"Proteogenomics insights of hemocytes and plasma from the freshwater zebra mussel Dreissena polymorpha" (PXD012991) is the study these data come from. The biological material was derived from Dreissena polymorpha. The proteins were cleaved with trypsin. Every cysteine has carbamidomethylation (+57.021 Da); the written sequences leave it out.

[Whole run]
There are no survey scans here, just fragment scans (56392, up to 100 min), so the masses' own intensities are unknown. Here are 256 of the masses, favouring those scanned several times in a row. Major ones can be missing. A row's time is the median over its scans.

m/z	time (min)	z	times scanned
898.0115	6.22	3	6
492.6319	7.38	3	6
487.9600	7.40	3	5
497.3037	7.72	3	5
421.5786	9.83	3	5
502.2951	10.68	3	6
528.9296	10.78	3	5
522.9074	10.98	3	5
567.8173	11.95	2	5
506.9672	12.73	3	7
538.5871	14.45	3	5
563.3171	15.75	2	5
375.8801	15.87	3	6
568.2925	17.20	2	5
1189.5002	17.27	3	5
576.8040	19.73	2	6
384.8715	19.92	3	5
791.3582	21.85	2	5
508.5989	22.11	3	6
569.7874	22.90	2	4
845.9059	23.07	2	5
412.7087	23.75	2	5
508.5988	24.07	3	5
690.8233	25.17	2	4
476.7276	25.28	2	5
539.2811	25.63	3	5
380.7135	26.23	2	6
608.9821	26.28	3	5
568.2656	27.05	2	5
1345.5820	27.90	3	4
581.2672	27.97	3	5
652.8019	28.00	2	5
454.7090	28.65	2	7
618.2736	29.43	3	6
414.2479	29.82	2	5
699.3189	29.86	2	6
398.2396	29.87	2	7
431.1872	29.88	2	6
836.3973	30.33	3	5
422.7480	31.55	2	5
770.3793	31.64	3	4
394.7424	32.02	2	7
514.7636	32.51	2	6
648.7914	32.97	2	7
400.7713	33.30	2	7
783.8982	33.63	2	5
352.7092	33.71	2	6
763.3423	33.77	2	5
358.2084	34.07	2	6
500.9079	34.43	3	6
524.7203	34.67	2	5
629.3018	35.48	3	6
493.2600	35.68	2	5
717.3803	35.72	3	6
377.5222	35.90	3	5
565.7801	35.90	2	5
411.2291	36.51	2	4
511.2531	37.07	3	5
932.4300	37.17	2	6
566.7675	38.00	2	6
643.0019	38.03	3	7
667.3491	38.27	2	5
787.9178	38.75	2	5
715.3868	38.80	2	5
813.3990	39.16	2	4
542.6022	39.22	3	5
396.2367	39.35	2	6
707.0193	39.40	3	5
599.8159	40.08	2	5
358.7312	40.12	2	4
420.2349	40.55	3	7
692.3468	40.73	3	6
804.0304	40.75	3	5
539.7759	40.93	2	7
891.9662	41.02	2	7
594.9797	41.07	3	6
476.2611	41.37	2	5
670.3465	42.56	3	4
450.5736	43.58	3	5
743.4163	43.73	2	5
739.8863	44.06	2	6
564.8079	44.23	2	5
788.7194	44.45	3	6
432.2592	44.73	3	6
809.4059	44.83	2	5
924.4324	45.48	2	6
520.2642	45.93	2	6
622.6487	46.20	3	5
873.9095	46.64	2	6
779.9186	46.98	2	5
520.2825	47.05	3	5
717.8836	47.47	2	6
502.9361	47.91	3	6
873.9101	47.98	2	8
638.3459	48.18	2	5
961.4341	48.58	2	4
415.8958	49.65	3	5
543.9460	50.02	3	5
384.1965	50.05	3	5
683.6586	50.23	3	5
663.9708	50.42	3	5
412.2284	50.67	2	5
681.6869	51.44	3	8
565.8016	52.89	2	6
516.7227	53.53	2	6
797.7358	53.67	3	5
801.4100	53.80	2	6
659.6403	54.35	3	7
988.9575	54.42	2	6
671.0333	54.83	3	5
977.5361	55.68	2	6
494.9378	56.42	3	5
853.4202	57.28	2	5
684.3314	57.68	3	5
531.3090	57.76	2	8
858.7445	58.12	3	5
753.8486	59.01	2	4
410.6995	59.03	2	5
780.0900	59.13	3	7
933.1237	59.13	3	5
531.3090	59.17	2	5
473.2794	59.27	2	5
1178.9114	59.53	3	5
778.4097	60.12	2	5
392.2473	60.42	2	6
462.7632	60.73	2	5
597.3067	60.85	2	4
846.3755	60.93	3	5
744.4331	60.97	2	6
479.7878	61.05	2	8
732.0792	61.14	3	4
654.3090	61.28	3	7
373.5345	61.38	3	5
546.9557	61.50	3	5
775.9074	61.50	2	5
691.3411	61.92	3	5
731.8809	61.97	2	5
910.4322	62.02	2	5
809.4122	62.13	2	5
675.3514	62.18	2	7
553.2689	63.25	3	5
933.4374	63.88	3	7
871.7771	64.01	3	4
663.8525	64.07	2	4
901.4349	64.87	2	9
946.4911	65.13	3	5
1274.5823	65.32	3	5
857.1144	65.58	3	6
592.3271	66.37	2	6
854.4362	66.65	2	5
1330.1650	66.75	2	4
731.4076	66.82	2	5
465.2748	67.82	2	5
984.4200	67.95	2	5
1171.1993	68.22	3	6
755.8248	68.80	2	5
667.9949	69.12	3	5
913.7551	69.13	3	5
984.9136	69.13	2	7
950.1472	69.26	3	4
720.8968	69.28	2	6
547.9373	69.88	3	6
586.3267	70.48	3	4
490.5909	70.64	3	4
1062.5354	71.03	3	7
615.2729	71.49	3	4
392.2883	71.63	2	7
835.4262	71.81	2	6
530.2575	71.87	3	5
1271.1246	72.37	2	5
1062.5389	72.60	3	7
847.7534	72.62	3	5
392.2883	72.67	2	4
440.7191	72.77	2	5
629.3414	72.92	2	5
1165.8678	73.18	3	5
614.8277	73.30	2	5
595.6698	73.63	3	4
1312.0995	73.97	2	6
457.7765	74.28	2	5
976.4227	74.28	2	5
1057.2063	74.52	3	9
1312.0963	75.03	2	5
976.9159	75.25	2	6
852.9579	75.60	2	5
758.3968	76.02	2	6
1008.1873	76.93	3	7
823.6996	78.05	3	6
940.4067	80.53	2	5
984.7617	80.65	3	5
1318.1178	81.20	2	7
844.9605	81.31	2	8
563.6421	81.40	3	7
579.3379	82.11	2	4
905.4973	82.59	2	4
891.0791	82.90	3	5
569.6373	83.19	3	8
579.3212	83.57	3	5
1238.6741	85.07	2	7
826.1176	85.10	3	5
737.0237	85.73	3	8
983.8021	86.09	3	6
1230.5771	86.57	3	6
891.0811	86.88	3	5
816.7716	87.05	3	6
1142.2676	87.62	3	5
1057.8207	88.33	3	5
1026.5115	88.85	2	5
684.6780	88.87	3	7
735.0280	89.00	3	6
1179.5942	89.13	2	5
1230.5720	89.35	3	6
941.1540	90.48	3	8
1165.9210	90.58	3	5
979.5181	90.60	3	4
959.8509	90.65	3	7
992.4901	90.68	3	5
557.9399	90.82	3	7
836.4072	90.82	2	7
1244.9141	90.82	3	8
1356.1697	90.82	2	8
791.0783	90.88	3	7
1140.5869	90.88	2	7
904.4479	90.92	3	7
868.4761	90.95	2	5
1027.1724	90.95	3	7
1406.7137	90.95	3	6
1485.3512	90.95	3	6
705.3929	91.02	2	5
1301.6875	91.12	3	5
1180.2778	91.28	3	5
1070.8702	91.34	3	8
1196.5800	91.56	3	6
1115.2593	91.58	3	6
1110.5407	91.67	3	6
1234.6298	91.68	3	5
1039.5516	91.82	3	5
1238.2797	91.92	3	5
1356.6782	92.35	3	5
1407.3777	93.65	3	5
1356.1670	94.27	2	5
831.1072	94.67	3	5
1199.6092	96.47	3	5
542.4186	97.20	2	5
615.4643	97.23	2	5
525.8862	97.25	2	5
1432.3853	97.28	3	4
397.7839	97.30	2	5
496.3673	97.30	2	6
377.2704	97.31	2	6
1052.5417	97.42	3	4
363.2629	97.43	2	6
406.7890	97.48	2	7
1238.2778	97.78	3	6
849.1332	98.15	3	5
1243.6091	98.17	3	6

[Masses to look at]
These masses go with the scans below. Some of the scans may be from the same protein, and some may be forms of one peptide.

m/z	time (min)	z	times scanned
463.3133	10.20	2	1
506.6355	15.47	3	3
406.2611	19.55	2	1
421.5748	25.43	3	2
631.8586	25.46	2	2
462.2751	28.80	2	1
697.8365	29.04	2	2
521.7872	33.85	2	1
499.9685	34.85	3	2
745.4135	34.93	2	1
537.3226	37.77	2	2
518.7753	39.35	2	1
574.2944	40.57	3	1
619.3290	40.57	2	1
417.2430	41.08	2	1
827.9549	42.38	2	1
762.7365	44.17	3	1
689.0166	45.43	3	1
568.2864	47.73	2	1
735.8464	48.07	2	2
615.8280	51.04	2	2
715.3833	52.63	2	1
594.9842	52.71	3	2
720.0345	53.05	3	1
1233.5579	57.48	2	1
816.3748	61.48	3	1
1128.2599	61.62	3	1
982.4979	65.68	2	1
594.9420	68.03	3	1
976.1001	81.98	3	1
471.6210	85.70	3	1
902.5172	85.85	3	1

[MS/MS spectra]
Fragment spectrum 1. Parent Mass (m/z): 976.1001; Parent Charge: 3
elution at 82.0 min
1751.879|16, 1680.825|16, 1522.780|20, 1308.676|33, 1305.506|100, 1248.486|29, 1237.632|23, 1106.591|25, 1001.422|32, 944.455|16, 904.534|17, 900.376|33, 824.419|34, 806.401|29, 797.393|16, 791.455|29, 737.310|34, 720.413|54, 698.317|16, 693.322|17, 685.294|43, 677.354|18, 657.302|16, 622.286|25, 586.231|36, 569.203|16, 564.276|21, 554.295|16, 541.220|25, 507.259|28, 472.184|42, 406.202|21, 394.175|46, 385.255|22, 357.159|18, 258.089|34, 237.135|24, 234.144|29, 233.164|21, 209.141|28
Annotated peaks:
234.144 y2 +SK
394.175 y3 +C
507.259 y4 +L
622.286 y5 +D
737.310 y6 +D
900.376 y7 +Y
1001.422 y8 +T
1248.486 y10 +SC
1305.506 y11 +G
824.419 b7
564.276 b5-H2O
806.401 b7-H2O
233.164 a2
258.089 int. PC
357.159 int. PCV
472.184 int. PCVD
586.231 int. PCVDN
685.294 int. PCVDNV
Best match: IFGTYIEIPCVDNVGSCTYDDLCSK 90%
Source protein: MD-2-related lipid-recognition domain-containing protein (DPMN_108049, A0A9D4K845)

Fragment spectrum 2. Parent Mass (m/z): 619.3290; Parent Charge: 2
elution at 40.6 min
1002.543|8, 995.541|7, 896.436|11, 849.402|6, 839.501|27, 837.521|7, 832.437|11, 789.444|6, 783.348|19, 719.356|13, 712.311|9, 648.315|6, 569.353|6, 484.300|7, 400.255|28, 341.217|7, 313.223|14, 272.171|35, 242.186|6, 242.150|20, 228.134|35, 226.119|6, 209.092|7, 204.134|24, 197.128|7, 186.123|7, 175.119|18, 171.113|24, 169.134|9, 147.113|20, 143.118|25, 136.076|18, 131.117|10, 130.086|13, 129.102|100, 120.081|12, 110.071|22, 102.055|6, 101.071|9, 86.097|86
Annotated peaks:
147.113 y1 +K
712.311 y6
783.348 y7 +A
896.436 y8 +L
171.113 b2 +VA
228.134 b3 +G
341.217 b4 +L
129.102 y1-H2O
130.086 y1-NH3
648.315 y6-CH4SO
719.356 y7-CH4SO
832.437 y8-CH4SO
1002.543 y10-CH4SO
143.118 a2
313.223 a4
242.150 int. AGL
86.097 immonium L/I
102.055 immonium E
Best match: VAGLLATM[+15.9949]ETSK as its M+1 isotope 99%
Source protein: Uncharacterized protein (DPMN_139111, A0A9D4G540)

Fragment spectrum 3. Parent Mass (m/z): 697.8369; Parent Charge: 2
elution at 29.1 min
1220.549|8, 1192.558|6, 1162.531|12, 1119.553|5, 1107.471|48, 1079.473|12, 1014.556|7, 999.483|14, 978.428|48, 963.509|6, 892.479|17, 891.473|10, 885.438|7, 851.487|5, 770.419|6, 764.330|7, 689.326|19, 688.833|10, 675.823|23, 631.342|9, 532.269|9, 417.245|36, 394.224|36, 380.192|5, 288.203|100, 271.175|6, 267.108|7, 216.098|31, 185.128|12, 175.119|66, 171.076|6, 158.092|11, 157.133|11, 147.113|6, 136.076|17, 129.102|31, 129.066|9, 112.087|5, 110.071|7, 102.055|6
Annotated peaks:
175.119 y1 +R
288.203 y2 +I
417.245 y3 +E
532.269 y4 +D
631.342 y5 +V
394.224 y6^2 +R
216.098 b2 +TN
764.330 b6
978.428 b8 +VD
1107.471 b9 +E
1220.549 b10 +I
158.092 y1-NH3
271.175 y2-NH3
770.419 y6-NH3
885.438 y7-NH3
999.483 y8-NH3
1079.473 a9
1192.558 a10
688.833 p-H2O^2
689.326 p-NH3^2
102.055 immonium E
112.087 immonium R-NH3
136.076 immonium Y
Best match: TNYNDRVDEIR 99%
Source protein: 60S ribosomal protein L7a (DPMN_156138, A0A9D4J7A4)

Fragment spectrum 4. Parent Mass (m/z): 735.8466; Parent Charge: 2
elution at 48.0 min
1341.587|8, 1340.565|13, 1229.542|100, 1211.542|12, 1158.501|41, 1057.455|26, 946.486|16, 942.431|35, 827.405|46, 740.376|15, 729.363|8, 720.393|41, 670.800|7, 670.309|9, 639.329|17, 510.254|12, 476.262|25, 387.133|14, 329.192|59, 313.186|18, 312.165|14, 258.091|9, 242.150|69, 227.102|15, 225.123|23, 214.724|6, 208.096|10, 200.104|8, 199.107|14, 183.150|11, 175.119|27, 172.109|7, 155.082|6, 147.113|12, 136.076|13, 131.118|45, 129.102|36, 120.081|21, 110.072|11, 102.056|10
Annotated peaks: -
Best match: unidentified

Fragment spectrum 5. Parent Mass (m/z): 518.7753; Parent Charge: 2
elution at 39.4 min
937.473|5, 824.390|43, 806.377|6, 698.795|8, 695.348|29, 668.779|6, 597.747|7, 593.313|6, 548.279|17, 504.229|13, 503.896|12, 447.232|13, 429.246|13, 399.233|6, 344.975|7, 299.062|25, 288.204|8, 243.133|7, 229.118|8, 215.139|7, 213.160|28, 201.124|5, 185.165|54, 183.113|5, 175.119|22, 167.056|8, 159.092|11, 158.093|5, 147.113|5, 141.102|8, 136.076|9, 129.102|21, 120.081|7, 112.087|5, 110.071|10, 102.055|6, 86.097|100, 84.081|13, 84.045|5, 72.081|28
Annotated peaks:
175.119 y1 +R
447.232 y4 +GSQ
548.279 y5 +T
695.348 y6 +F
824.390 y7 +E
937.473 y8 +L
213.160 b2 +VL
158.093 y1-NH3
806.377 y7-H2O
185.165 a2
215.139 int. LE-CO
243.133 int. LE
72.081 immonium V
84.045 immonium E-H2O
86.097 immonium L/I
102.055 immonium E
112.087 immonium R-NH3
120.081 immonium F
Best match: VLEFTGSQR 99%
Source protein: Uncharacterized protein (DPMN_139111, A0A9D4G540)

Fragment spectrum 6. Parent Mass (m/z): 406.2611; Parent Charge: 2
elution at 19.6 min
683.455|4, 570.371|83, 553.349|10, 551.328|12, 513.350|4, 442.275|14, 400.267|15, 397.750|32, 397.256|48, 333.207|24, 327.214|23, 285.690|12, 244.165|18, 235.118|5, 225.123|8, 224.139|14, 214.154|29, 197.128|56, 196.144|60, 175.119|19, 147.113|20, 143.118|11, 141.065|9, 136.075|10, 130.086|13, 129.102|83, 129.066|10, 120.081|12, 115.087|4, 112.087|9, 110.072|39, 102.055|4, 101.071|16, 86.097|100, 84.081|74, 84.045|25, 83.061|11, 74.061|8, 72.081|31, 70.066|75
Annotated peaks:
147.113 y1 +K
244.165 y2 +P
400.267 y3 +R
513.350 y4 +L
570.371 y5 +G
285.690 y5^2
683.455 y6 +L
333.207 b6^2
129.102 y1-H2O
130.086 y1-NH3
553.349 y5-NH3
224.139 b2-H2O
225.123 b2-NH3
551.328 b5-NH3
101.071 a1
214.154 a2
397.256 p-H2O^2
397.750 p-NH3^2
327.214 int. GLR
70.066 immonium P
84.045 immonium Q-NH3
84.081 immonium K-NH3
86.097 immonium L/I
112.087 immonium R-NH3
Best match: QLGLRPK 99%
Source protein: Carboxypeptidase Q (DPMN_095497, A0A9D4R4J0)

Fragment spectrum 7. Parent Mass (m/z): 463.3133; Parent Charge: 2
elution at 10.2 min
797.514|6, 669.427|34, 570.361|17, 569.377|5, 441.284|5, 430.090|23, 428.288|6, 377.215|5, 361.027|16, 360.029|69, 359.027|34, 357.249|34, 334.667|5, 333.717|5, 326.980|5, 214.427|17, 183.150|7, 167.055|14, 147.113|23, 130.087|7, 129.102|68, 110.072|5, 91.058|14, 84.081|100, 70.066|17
Annotated peaks:
147.113 y1 +K
357.249 y3 +PL
428.288 y4 +A
570.361 y6 +AA
669.427 y7 +V
797.514 y8 +K
569.377 b6
333.717 b7^2 +P
129.102 y1-H2O
130.087 y1-NH3
70.066 immonium P
84.081 immonium K-NH3
Best match: KKVAAAPLK 99%
Source protein: 60S ribosomal protein L7a (DPMN_156138, A0A9D4J7A4)

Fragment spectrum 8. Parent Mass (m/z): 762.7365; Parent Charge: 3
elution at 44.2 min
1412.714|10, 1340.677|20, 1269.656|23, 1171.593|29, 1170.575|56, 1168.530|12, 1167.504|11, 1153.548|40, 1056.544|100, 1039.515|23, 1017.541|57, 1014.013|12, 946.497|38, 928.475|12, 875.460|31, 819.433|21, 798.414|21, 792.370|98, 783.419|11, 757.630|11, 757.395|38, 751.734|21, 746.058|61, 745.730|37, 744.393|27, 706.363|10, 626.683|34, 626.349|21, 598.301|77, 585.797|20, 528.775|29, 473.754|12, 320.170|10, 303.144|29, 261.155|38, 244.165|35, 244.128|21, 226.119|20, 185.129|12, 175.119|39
Annotated peaks:
261.155 y2 +NK
1056.544 y9
528.775 y9^2
1170.575 y10 +N
585.797 y10^2
1269.656 y11 +V
1340.677 y12 +A
706.363 y13^2 +A
798.414 y15^2 +AL
875.460 b8
946.497 b9 +A
473.754 b9^2
1017.541 b10 +A
244.128 y2-NH3
1039.515 y9-NH3
1153.548 y10-NH3
928.475 b9-H2O
185.129 int. LA
Best match: KTTSCLALAAVNPEDRNALNK 90%
Source protein: 60S ribosomal protein L7a (DPMN_156138, A0A9D4J7A4)

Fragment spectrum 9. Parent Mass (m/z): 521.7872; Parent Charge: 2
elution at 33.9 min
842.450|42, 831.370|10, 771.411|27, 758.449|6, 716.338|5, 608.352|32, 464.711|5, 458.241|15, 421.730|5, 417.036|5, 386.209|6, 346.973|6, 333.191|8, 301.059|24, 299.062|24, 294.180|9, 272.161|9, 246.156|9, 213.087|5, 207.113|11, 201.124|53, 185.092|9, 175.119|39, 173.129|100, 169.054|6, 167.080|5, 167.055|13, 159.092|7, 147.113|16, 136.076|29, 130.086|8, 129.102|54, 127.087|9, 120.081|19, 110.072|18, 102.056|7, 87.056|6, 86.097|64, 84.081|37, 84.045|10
Annotated peaks:
175.119 y1 +R
608.352 y5
771.411 y6 +Y
386.209 y6^2
842.450 y7 +A
421.730 y7^2
201.124 b2 +SL
272.161 b3 +A
173.129 a2
84.081 immonium K-NH3
86.097 immonium L/I
120.081 immonium F
136.076 immonium Y
Best match: SLAYSAFKR 55%
Source protein: Uncharacterized protein (DPMN_139111, A0A9D4G540), if the peptide is right

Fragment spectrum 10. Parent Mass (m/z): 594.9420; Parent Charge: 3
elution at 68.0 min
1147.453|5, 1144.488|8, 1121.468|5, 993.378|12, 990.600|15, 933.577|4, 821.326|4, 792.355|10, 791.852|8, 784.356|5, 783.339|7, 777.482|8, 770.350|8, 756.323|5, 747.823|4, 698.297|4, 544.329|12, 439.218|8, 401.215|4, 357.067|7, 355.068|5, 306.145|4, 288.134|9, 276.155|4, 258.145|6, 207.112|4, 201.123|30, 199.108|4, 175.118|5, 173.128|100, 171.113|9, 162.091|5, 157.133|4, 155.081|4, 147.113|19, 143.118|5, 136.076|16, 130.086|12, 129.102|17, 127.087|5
Annotated peaks: -
Best match: no peptide assigned

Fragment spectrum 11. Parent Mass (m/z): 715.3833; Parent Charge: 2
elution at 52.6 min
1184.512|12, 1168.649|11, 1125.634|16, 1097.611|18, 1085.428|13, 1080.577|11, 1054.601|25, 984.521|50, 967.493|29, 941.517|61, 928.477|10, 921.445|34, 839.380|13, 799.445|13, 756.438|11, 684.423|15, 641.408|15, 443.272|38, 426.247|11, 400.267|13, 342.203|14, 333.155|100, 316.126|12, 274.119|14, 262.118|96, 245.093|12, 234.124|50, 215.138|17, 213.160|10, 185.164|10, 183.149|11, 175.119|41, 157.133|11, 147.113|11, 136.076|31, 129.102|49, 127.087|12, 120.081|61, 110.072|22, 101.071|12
Annotated peaks:
175.119 y1 +R
443.272 y3 +PK[+43.0058]
684.423 y5 +IQ
799.445 y6 +D
984.521 y8 +GQ
1097.611 y9 +I
1168.649 y10 +A
262.118 b2 +NF
333.155 b3 +A
426.247 y3-NH3
967.493 y8-NH3
1080.577 y9-NH3
245.093 b2-NH3
316.126 b3-NH3
234.124 a2
101.071 immonium Q
120.081 immonium F
Best match: NFAIGQDIQPK[+43.0058]R 90%
Source protein: 60S ribosomal protein L7a (DPMN_156138, A0A9D4J7A4)

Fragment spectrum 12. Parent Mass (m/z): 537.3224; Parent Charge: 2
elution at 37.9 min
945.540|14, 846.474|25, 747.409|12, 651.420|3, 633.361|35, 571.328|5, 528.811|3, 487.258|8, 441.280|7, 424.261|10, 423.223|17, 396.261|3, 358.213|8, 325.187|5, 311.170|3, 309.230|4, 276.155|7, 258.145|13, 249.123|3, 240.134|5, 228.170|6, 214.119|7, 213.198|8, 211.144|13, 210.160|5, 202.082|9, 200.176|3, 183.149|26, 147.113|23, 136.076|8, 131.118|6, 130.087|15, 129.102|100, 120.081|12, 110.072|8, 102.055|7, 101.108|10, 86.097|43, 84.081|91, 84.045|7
Annotated peaks:
147.113 y1 +K
276.155 y2 +E
423.223 y3 +F
633.361 y5 +PL
747.409 y6 +N
846.474 y7 +V
945.540 y8 +V
228.170 b2 +KV
441.280 b4 +VN
651.420 b6 +PL
129.102 y1-H2O
130.087 y1-NH3
258.145 y2-H2O
210.160 b2-H2O
211.144 b2-NH3
309.230 b3-H2O
101.108 a1
200.176 a2
528.811 p-NH3^2
214.119 int. VN
311.170 int. VNP
325.187 int. NPL
358.213 int. PLF
487.258 int. PLFE
84.045 immonium E-H2O
84.081 immonium K-NH3
86.097 immonium L/I
102.055 immonium E
120.081 immonium F
Best match: KVVNPLFEK 99%
Source protein: 60S ribosomal protein L7a (DPMN_156138, A0A9D4J7A4)

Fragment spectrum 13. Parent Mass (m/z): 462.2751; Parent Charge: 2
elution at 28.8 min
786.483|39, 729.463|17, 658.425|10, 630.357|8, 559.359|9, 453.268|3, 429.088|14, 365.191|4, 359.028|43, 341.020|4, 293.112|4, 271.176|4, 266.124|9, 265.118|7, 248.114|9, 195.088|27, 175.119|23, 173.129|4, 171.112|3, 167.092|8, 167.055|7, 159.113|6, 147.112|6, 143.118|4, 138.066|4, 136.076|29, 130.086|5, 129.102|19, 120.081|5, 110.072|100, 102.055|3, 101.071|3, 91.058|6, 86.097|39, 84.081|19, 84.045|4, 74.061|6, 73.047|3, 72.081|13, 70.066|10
Annotated peaks:
175.119 y1 +R
559.359 y5
658.425 y6 +V
729.463 y7 +A
786.483 y8 +G
195.088 b2 +HG
266.124 b3 +A
365.191 b4 +V
271.176 y2-NH3
248.114 b3-H2O
167.092 a2
453.268 p-H2O^2
143.118 int. AV-CO
171.112 int. AV
72.081 immonium V
86.097 immonium L/I
110.072 immonium H
Best match: HGAVASLIR 99%
Source protein: Carboxypeptidase Q (DPMN_095497, A0A9D4R4J0)

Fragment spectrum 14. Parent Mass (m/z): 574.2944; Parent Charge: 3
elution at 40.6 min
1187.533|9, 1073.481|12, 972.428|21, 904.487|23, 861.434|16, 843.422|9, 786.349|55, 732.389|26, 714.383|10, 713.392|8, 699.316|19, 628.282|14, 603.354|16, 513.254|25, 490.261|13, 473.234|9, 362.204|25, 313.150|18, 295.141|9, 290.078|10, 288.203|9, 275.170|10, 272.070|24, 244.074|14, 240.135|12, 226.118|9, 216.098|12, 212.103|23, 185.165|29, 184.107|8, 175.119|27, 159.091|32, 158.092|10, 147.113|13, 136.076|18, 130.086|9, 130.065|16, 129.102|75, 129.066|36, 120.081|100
Annotated peaks:
147.113 y1 +K
275.170 y3 +GA
362.204 y4 +S
490.261 y5 +Q
603.354 y6 +L
732.389 y7 +E
861.434 y8 +E
713.392 b6
129.102 y1-H2O
130.086 y1-NH3
473.234 y5-NH3
714.383 y7-H2O
843.422 b7-NH3
185.165 a2
216.098 int. SGA
120.081 immonium F
Best match: LVKEENFEELQSGAK 99%
Source protein: Uncharacterized protein (DPMN_139111, A0A9D4G540)

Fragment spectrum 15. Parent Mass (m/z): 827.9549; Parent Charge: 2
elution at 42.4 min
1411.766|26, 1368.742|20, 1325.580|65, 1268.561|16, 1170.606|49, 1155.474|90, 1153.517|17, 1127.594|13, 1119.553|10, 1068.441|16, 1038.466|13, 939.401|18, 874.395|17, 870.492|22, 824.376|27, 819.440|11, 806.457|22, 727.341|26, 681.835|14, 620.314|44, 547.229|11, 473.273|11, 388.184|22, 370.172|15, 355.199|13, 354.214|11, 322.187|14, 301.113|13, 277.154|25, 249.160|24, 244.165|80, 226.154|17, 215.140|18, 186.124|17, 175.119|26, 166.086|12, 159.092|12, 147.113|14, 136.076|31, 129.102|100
Annotated peaks:
147.113 y1 +K
244.165 y2 +P
870.492 b7
1170.606 b10 +GQD
129.102 y1-H2O
226.154 y2-H2O
354.214 y3-H2O
355.199 y3-NH3
819.440 p-NH3^2
301.113 int. GQD
Best match: RPK[+43.0058]NFAIGQDIQPK 35%
Source protein: 60S ribosomal protein L7a (DPMN_156138, A0A9D4J7A4), if the peptide is right

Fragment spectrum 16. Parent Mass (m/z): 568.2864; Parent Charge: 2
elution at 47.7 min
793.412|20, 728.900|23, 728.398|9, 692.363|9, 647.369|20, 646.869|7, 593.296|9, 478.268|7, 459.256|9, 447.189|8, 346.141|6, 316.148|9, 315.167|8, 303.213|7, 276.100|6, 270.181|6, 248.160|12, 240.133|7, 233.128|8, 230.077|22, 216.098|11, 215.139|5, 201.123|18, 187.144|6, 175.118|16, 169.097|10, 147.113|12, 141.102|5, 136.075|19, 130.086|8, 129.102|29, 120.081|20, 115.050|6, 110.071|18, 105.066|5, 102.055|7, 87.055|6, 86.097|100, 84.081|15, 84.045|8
Annotated peaks:
147.113 y1 +K
248.160 y2 +T
478.268 y4 +MV
593.296 y5 +D
692.363 y6 +V
793.412 y7 +T
115.050 b2 +GG
230.077 b3 +D
129.102 y1-H2O
130.086 y1-NH3
87.055 a2
316.148 int. TVD
346.141 int. VDM
447.189 int. TVDM
84.081 immonium K-NH3
86.097 immonium L/I
Best match: GGDITVDMVTK 99%
Source protein: Uncharacterized protein (DPMN_139111, A0A9D4G540)

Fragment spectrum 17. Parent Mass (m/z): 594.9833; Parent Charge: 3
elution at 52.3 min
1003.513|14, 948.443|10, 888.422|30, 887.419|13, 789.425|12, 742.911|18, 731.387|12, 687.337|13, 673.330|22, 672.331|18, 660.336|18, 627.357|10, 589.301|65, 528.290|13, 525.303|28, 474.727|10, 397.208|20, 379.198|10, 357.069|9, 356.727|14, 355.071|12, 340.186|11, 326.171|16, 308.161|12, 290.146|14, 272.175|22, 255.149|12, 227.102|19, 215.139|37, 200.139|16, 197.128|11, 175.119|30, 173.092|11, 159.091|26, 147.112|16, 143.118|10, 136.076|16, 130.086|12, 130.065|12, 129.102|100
Annotated peaks:
147.112 y1 +K
687.337 y5
528.290 b4
627.357 b5 +V
129.102 y1-H2O
130.086 y1-NH3
589.301 p-NH3^3
136.076 immonium Y
Best match: KRQDVINELFYTEK 90%
Source protein: Rho guanine nucleotide exchange factor (DPMN_078414, A0A9D3YSF7)

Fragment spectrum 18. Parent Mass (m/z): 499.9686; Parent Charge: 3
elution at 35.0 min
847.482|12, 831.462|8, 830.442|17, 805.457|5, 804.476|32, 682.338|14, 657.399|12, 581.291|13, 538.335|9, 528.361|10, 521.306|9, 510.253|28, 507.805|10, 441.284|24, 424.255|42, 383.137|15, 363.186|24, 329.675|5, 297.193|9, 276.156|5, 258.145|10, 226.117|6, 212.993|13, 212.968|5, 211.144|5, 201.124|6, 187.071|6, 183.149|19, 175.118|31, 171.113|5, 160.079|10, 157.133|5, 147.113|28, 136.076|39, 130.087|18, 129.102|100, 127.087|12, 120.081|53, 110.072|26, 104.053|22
Annotated peaks: -
Best match: no reliable match

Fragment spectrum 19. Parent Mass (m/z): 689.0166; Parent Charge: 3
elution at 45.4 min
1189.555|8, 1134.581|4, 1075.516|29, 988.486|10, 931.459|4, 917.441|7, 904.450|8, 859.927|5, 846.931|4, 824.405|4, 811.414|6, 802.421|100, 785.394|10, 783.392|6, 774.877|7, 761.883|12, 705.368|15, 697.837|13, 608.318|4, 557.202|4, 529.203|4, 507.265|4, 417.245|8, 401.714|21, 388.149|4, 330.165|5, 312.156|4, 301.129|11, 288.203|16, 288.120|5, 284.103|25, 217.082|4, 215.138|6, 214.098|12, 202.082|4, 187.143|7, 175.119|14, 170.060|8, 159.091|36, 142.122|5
Annotated peaks:
175.119 y1 +R
288.203 y2 +I
417.245 y3 +E
697.837 y11^2
761.883 y12^2 +K
811.414 y13^2 +V
846.931 y14^2 +A
904.450 y15^2 +D
288.120 int. TDA
Best match: [+43.0058]-LTDAVKTNYNDRVDEIR 15%; else LTDAVK[+43.0058]TNYNDRVDEIR 15%
Source protein: 60S ribosomal protein L7a (DPMN_156138, A0A9D4J7A4), if the peptide is right

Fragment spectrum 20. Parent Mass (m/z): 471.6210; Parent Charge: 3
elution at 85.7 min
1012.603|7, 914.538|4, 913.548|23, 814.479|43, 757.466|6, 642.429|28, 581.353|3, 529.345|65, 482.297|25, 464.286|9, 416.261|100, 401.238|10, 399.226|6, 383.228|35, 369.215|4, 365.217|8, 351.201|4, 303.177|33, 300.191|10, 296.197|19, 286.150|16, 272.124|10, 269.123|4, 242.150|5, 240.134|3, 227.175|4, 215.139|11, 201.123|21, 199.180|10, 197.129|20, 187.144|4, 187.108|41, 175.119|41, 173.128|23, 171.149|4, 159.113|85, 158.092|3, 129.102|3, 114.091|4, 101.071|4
Annotated peaks:
175.119 y1 +R
303.177 y2 +Q
416.261 y3 +L
529.345 y4 +L
642.429 y5 +L
814.479 y7 +GD
913.548 y8 +V
187.108 b2 +SV
300.191 b3 +I
401.238 b4 +T
158.092 y1-NH3
286.150 y2-NH3
399.226 y7-NH3^2
383.228 b4-H2O
482.297 b5-H2O
159.113 a2
173.128 int. TV-CO
187.144 int. IT-CO
197.129 int. IT-H2O
199.180 int. LL-CO
201.123 int. TV
215.139 int. IT
227.175 int. LL
242.150 int. LQ
272.124 int. VGD
101.071 immonium Q
Best match: SVITVVGDLLLQR 99%
Source protein: Rho guanine nucleotide exchange factor (DPMN_078414, A0A9D3YSF7)

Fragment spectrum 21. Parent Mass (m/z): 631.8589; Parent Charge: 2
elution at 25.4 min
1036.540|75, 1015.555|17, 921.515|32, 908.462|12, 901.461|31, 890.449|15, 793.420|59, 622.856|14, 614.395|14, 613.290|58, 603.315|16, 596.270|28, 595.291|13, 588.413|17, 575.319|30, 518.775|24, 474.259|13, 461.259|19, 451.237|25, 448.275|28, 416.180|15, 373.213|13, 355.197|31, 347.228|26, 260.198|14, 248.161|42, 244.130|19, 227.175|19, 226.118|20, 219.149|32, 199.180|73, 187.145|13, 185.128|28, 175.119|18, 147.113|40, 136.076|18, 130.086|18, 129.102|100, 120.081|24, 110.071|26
Annotated peaks:
147.113 y1 +K
248.161 y2 +T
474.259 y4 +PE
793.420 y6 +YR
921.515 y7 +K
461.259 y7^2
1036.540 y8 +D
518.775 y8^2
575.319 y9^2 +L
227.175 b2 +LL
1015.555 b8
129.102 y1-H2O
130.086 y1-NH3
199.180 a2
622.856 p-H2O^2
244.130 int. DK
136.076 immonium Y
Best match: LLDKYRPETK 99%
Source protein: 60S ribosomal protein L7a (DPMN_156138, A0A9D4J7A4)

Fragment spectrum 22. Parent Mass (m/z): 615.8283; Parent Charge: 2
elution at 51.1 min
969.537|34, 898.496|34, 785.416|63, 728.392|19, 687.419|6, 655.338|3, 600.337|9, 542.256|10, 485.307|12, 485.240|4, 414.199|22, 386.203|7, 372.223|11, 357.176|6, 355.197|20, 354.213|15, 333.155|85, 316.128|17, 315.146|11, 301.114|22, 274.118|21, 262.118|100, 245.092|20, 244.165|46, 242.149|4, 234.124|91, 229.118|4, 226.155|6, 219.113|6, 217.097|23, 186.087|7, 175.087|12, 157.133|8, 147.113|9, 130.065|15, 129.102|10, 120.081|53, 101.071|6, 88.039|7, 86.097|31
Compared with scan 11, the neutral mass is about 199.11 Da lighter. Recurring here: that scan's b2 and b3. Shifted by that mass: scan 11's y3 to 244.165 (y2 here), y5 to 485.307 (y4 here), y6 to 600.337 (y5 here), y8 to 785.416 (y7 here), y9 to 898.496 (y8 here).
Annotated peaks:
147.113 y1 +K
244.165 y2 +P
372.223 y3 +Q
485.307 y4 +I
600.337 y5 +D
728.392 y6 +Q
785.416 y7 +G
898.496 y8 +I
969.537 y9 +A
262.118 b2 +NF
333.155 b3 +A
129.102 y1-H2O
226.155 y2-H2O
354.213 y3-H2O
355.197 y3-NH3
245.092 b2-NH3
315.146 b3-H2O
316.128 b3-NH3
234.124 a2
186.087 int. GQ
219.113 int. FA
229.118 int. DI
242.149 int. IQ
301.114 int. GQD
357.176 int. QDI
414.199 int. IGQD
86.097 immonium L/I
88.039 immonium D
101.071 immonium Q
120.081 immonium F
Best match: NFAIGQDIQPK 99%
Source protein: 60S ribosomal protein L7a (DPMN_156138, A0A9D4J7A4)

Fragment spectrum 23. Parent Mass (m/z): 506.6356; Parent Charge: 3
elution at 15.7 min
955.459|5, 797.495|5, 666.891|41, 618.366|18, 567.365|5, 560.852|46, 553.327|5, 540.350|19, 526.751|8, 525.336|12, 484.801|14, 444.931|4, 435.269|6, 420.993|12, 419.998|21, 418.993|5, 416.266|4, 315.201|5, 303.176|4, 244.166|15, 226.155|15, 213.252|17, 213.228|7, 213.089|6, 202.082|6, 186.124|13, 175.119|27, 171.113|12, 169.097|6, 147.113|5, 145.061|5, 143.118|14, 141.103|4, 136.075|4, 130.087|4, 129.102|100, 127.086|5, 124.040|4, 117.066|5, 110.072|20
Annotated peaks:
175.119 y1 +R
567.365 y5
525.336 y9^2
560.852 y10^2 +A
618.366 y11^2 +D
666.891 y12^2 +P
444.931 y12^3
186.124 b2 +GK
169.097 b2-NH3
Best match: GKPDAPTKRPPVVR 90%
Source protein: 60S ribosomal protein L7a (DPMN_156138, A0A9D4J7A4)

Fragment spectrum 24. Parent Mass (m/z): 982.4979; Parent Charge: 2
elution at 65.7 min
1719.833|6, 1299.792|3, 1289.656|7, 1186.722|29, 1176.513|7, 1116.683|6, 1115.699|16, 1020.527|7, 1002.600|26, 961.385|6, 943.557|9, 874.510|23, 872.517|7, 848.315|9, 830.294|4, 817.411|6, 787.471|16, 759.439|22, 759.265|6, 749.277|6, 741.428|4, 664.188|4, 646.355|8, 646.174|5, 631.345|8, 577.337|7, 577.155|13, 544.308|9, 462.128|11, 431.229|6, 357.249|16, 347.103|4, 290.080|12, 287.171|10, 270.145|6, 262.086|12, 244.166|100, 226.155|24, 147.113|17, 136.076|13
Annotated peaks: -
Best match: none found
A peptide near this m/z would explain some peaks: CEGDDSIAIKSPIGYLPK, charge 2, m/z 982.00; its peaks: y1 147.113, y2 244.166, b2 290.080, b3 347.103, y3 357.249, b4 462.128, b5 577.155, y5 577.337, b6 664.188, y7 787.471, y9 1002.600, b11 1176.513, y11 1186.722, b16 1719.833

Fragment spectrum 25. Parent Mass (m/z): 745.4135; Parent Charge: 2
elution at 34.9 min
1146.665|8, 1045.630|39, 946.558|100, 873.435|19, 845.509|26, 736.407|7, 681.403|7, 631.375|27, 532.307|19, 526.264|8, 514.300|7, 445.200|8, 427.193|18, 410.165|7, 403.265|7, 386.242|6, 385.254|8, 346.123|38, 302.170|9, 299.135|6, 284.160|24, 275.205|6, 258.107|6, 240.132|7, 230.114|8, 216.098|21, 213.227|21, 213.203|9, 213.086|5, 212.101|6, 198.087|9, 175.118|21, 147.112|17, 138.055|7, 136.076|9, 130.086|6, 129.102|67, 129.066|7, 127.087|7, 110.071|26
Annotated peaks:
147.112 y1 +K
275.205 y2 +K
403.265 y3 +Q
532.307 y4 +E
631.375 y5 +V
845.509 y7 +TL
946.558 y8 +T
1045.630 y9 +V
1146.665 y10 +T
129.066 b2 +AG
230.114 b3 +T
445.200 b5 +NT
129.102 y1-H2O
130.086 y1-NH3
385.254 y3-H2O
386.242 y3-NH3
514.300 y4-H2O
212.101 b3-H2O
427.193 b5-H2O
526.264 b6-H2O
736.407 p-H2O^2
198.087 int. TN-H2O
216.098 int. TN
258.107 int. EQ
284.160 int. TVT-H2O
302.170 int. TVT
Best match: AGTNTVTTLVEQKK 99%
Source protein: 60S ribosomal protein L7a (DPMN_156138, A0A9D4J7A4)

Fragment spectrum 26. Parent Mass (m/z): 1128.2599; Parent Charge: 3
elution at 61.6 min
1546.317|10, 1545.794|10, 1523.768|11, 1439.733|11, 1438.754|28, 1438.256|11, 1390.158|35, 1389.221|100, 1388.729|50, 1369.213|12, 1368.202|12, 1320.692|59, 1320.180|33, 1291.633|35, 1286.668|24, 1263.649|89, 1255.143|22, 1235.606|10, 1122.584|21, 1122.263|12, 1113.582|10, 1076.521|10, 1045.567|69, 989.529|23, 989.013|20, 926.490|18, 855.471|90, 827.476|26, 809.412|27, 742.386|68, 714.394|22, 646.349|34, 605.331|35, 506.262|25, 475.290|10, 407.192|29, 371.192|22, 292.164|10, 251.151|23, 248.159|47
Annotated peaks:
248.159 y2 +TK
475.290 y4 +NI
646.349 y6 +GN
809.412 y7 +Y
1523.768 y14
989.013 y18^2
1045.567 y19^2 +L
1263.649 y23^2
1320.180 y24^2 +I
1388.729 y25^2 +H
1438.256 y26^2 +V
292.164 b2 +YK
407.192 b3 +D
506.262 b4 +V
605.331 b5 +V
742.386 b6 +H
855.471 b7 +I
1291.633 b11
1286.668 b23^2
1368.202 b24^2 +Y
1255.143 y23-NH3^2
714.394 a6
827.476 a7
251.151 int. HI
1320.692 y24^2 iso1
1389.221 y25^2 iso1
1438.754 y26^2 iso1
Best match: YKDVVHIGYTDLPSRLPTQSSTLYGNNITK as its M+2 isotope 90%
Source protein: proton-translocating NAD(P)(+) transhydrogenase (DPMN_020978, A0A9D4NHS1)

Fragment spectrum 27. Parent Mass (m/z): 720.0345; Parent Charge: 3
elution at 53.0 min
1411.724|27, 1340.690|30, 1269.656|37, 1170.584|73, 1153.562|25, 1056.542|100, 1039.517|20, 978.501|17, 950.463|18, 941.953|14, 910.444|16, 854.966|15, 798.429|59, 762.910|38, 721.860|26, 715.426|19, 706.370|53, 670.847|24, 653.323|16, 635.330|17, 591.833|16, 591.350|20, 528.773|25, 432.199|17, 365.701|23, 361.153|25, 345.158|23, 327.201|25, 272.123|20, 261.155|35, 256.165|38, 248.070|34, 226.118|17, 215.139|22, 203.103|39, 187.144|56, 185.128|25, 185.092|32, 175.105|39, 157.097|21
Relative to scan 8, this peptide measures about 128.11 Da lighter. Recurring here: scan 8's y2, y9, y9^2, y10, y11, y12, y13^2 and y15^2.
Annotated peaks:
261.155 y2 +NK
715.426 y6
1056.542 y9 +PED
528.773 y9^2
1170.584 y10 +N
1269.656 y11 +V
635.330 y11^2
1340.690 y12 +A
670.847 y12^2
1411.724 y13 +A
706.370 y13^2
762.910 y14^2 +L
798.429 y15^2 +A
854.966 y16^2 +L
978.501 y18^2 +SC
203.103 b2 +TT
1039.517 y9-NH3
1153.562 y10-NH3
185.092 b2-H2O
272.123 b3-H2O
175.105 a2
185.128 int. LA
248.070 int. SC
256.165 int. ALA
327.201 int. ALAA
345.158 int. CLA
361.153 int. SCL
Best match: TTSCLALAAVNPEDRNALNK 99%
Source protein: 60S ribosomal protein L7a (DPMN_156138, A0A9D4J7A4)

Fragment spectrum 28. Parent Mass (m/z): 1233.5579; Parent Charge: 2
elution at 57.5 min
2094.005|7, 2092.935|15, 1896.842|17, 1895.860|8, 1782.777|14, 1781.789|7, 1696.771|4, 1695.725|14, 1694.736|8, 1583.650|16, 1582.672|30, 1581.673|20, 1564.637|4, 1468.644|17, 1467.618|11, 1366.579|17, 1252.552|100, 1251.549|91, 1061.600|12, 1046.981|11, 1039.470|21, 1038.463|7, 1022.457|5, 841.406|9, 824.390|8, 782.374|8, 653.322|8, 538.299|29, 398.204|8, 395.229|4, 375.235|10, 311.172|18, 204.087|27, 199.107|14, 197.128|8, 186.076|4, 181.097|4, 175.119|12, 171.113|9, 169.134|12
Annotated peaks:
175.119 y1 +R
375.235 y3 +SL
538.299 y4 +Y
653.322 y5 +D
782.374 y6 +E
1039.470 y8 +QE
1251.549 y10 +PD
1366.579 y11 +D
1467.618 y12 +T
1581.673 y13 +N
1694.736 y14 +L
1781.789 y15 +S
1896.842 y16 +N[+0.9840]
2092.935 y18 +PV
1046.981 y18^2
1022.457 y8-NH3
1564.637 y13-NH3
1038.463 y18-NH3^2
169.134 int. PV-CO
171.113 int. PT-CO
181.097 int. PT-H2O
197.128 int. PV
199.107 int. PT
395.229 int. PTPV
1252.552 y10 iso1
1582.672 y13 iso1
Best match: SSPTPVN[+0.9840]SLNTDPDQEEDYSLR as its M+1 isotope 70%; else SSPTPVNSLN[+0.9840]TDPDQEEDYSLR as its M+1 isotope 15%
Source protein: Rho guanine nucleotide exchange factor (DPMN_078414, A0A9D3YSF7)

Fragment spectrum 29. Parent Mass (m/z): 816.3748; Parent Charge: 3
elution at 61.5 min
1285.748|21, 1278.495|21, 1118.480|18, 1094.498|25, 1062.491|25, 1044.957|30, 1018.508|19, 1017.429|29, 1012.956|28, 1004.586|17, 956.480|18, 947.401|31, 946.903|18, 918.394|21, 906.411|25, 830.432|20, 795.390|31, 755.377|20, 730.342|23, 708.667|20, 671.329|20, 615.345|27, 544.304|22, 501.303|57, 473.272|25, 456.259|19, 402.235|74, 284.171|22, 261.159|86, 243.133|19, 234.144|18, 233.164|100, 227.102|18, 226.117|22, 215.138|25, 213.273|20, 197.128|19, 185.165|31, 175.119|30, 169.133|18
Annotated peaks:
284.171 y2 +HK
671.329 y5 +QCV
1017.429 y8 +ACD
1118.480 y9 +T
1278.495 y10 +C
918.394 y15^2
946.903 y16^2 +G
456.259 b4
185.165 a2
947.401 y16^2 iso1
Best match: VLWGVGPQGFQCTACDQCVHK 90%
Source protein: Rho guanine nucleotide exchange factor (DPMN_078414, A0A9D3YSF7)

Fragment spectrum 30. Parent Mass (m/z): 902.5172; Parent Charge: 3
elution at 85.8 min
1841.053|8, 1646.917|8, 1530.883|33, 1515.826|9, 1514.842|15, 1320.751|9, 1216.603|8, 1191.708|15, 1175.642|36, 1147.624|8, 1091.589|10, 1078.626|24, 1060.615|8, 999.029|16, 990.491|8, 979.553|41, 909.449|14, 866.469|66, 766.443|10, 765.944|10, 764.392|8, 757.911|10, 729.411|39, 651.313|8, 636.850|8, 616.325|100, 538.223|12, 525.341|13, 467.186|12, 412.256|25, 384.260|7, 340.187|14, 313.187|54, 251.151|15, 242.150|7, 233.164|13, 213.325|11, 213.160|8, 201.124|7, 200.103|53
Annotated peaks:
616.325 y5
729.411 y6 +L
866.469 y7 +H
979.553 y8 +L
1078.626 y9 +V
1191.708 y10 +L
1320.751 y11 +E
1530.883 y13 +PL
765.944 y13^2
999.029 y17^2
1147.624 y20^2 +IIA
200.103 b2 +AQ
313.187 b3 +L
412.256 b4 +V
525.341 b5 +I
1060.615 b10
1175.642 b11 +D
636.850 b12^2 +P
1514.842 b14 +LE
757.911 b14^2
384.260 a4
213.160 int. LV
242.150 int. QL
251.151 int. LH
340.187 int. PLE
467.186 int. HDVD
766.443 y13^2 iso1
Best match: AQLVIIAHDVDPLELVLHLPALCR 90%
Source protein: 60S ribosomal protein L7a (DPMN_156138, A0A9D4J7A4)

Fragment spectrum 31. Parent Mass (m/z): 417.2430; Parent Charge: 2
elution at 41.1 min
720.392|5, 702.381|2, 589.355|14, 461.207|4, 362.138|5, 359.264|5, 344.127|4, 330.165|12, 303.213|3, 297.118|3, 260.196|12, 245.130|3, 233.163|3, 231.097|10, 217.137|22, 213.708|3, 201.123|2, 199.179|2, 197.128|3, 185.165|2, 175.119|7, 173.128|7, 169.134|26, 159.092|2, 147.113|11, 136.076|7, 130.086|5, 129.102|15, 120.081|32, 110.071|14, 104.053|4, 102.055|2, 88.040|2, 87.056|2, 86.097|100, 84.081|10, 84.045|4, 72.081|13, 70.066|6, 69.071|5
Annotated peaks:
147.113 y1 +K
260.196 y2 +L
359.264 y3 +V
589.355 y5 +TE
720.392 y6 +M
245.130 b2 +IM
129.102 y1-H2O
130.086 y1-NH3
702.381 y6-H2O
217.137 a2
231.097 int. TE
330.165 int. TEV
344.127 int. MTE-H2O
362.138 int. MTE
461.207 int. MTEV
72.081 immonium V
84.045 immonium E-H2O
84.081 immonium K-NH3
86.097 immonium L/I
102.055 immonium E
104.053 immonium M
Best match: IMTEVLK 98%
Source protein: Carboxypeptidase Q (DPMN_095497, A0A9D4R4J0)

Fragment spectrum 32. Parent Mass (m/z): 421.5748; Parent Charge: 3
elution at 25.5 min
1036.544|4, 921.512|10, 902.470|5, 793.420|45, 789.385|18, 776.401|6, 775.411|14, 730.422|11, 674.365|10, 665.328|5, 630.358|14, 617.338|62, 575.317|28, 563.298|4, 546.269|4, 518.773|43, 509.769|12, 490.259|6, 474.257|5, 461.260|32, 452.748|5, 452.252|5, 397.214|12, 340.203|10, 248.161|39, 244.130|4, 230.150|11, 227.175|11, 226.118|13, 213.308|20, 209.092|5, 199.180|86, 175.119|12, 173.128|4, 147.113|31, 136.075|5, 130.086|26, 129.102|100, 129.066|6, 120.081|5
Same neutral mass as scan 21, at another charge and at about the same time. Shared peaks include scan 21's y2, y4, y6, y7, y7^2, y8, y8^2 and y9^2.
Annotated peaks:
147.113 y1 +K
248.161 y2 +T
474.257 y4 +PE
630.358 y5 +R
793.420 y6 +Y
397.214 y6^2
921.512 y7 +K
461.260 y7^2
1036.544 y8 +D
518.773 y8^2
575.317 y9^2 +L
227.175 b2 +LL
129.102 y1-H2O
130.086 y1-NH3
230.150 y2-H2O
775.411 y6-H2O
776.401 y6-NH3
452.252 y7-H2O^2
452.748 y7-NH3^2
509.769 y8-H2O^2
199.180 a2
244.130 int. DK
546.269 int. YRPE
136.075 immonium Y
Best match: LLDKYRPETK 99%
Source protein: 60S ribosomal protein L7a (DPMN_156138, A0A9D4J7A4)

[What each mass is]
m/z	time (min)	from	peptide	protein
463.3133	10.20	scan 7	KKVAAAPLK	60S ribosomal protein L7a (A0A9D4J7A4)
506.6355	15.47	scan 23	GKPDAPTKRPPVVR	60S ribosomal protein L7a (A0A9D4J7A4)
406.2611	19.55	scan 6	QLGLRPK	Carboxypeptidase Q (A0A9D4R4J0)
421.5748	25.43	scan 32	LLDKYRPETK	60S ribosomal protein L7a (A0A9D4J7A4)
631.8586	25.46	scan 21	LLDKYRPETK	60S ribosomal protein L7a (A0A9D4J7A4)
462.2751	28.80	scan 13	HGAVASLIR	Carboxypeptidase Q (A0A9D4R4J0)
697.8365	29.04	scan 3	TNYNDRVDEIR	60S ribosomal protein L7a (A0A9D4J7A4)
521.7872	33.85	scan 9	SLAYSAFKR (uncertain)	Uncharacterized protein (A0A9D4G540), if the peptide is right
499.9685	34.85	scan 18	unassigned	-
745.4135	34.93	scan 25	AGTNTVTTLVEQKK	60S ribosomal protein L7a (A0A9D4J7A4)
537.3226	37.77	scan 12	KVVNPLFEK	60S ribosomal protein L7a (A0A9D4J7A4)
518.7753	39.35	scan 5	VLEFTGSQR	Uncharacterized protein (A0A9D4G540)
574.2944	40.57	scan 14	LVKEENFEELQSGAK	Uncharacterized protein (A0A9D4G540)
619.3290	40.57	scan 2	VAGLLATM[+15.9949]ETSK as its M+1 isotope	Uncharacterized protein (A0A9D4G540)
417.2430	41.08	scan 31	IMTEVLK	Carboxypeptidase Q (A0A9D4R4J0)
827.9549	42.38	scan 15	RPK[+43.0058]NFAIGQDIQPK (only a guess)	60S ribosomal protein L7a (A0A9D4J7A4), if the peptide is right
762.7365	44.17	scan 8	KTTSCLALAAVNPEDRNALNK	60S ribosomal protein L7a (A0A9D4J7A4)
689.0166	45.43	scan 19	[+43.0058]-LTDAVKTNYNDRVDEIR (only a guess)	60S ribosomal protein L7a (A0A9D4J7A4), if the peptide is right
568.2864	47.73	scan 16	GGDITVDMVTK	Uncharacterized protein (A0A9D4G540)
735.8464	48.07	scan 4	unassigned	-
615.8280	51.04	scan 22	NFAIGQDIQPK	60S ribosomal protein L7a (A0A9D4J7A4)
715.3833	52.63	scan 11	NFAIGQDIQPK[+43.0058]R	60S ribosomal protein L7a (A0A9D4J7A4)
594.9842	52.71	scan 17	KRQDVINELFYTEK	Rho guanine nucleotide exchange factor (A0A9D3YSF7)
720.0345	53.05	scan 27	TTSCLALAAVNPEDRNALNK	60S ribosomal protein L7a (A0A9D4J7A4)
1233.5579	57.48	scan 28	SSPTPVN[+0.9840]SLNTDPDQEEDYSLR as its M+1 isotope (uncertain)	Rho guanine nucleotide exchange factor (A0A9D3YSF7)
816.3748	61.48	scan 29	VLWGVGPQGFQCTACDQCVHK	Rho guanine nucleotide exchange factor (A0A9D3YSF7)
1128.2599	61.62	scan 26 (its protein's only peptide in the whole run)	YKDVVHIGYTDLPSRLPTQSSTLYGNNITK as its M+2 isotope	proton-translocating NAD(P)(+) transhydrogenase (A0A9D4NHS1) (rests on one peptide)
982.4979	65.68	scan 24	unassigned	-
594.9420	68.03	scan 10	unassigned	-
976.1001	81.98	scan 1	IFGTYIEIPCVDNVGSCTYDDLCSK	MD-2-related lipid-recognition domain-containing protein (A0A9D4K845)
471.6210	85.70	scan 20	SVITVVGDLLLQR	Rho guanine nucleotide exchange factor (A0A9D3YSF7)
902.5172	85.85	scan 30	AQLVIIAHDVDPLELVLHLPALCR	60S ribosomal protein L7a (A0A9D4J7A4)

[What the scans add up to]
- Scans 2, 5, 14 and 16: 4 peptides of Uncharacterized protein (DPMN_139111, A0A9D4G540). These scans cover residues 86-96, 359-373, 410-418 and 702-713 of its 818 residues. Scan 9 may belong here too.
- Scans 3, 7, 8, 11, 12, 21, 22, 23, 25, 27, 30 and 32: 11 peptides of 60S ribosomal protein L7a (DPMN_156138, A0A9D4J7A4). These scans cover residues 9-17, 26-34, 38-49, 98-107, 124-175, 197-217 and 224-234 of its 266 residues. Scans 15 and 19 may belong here too.
- Scans 6, 13 and 31: 3 peptides of Carboxypeptidase Q (DPMN_095497, A0A9D4R4J0). These scans cover residues 187-195, 309-315 and 374-380 of its 473 residues.
- Scans 17, 20, 28 and 29: 4 peptides of Rho guanine nucleotide exchange factor (DPMN_078414, A0A9D3YSF7). These scans cover residues 37-58, 331-351, 557-570 and 627-639 of its 639 residues.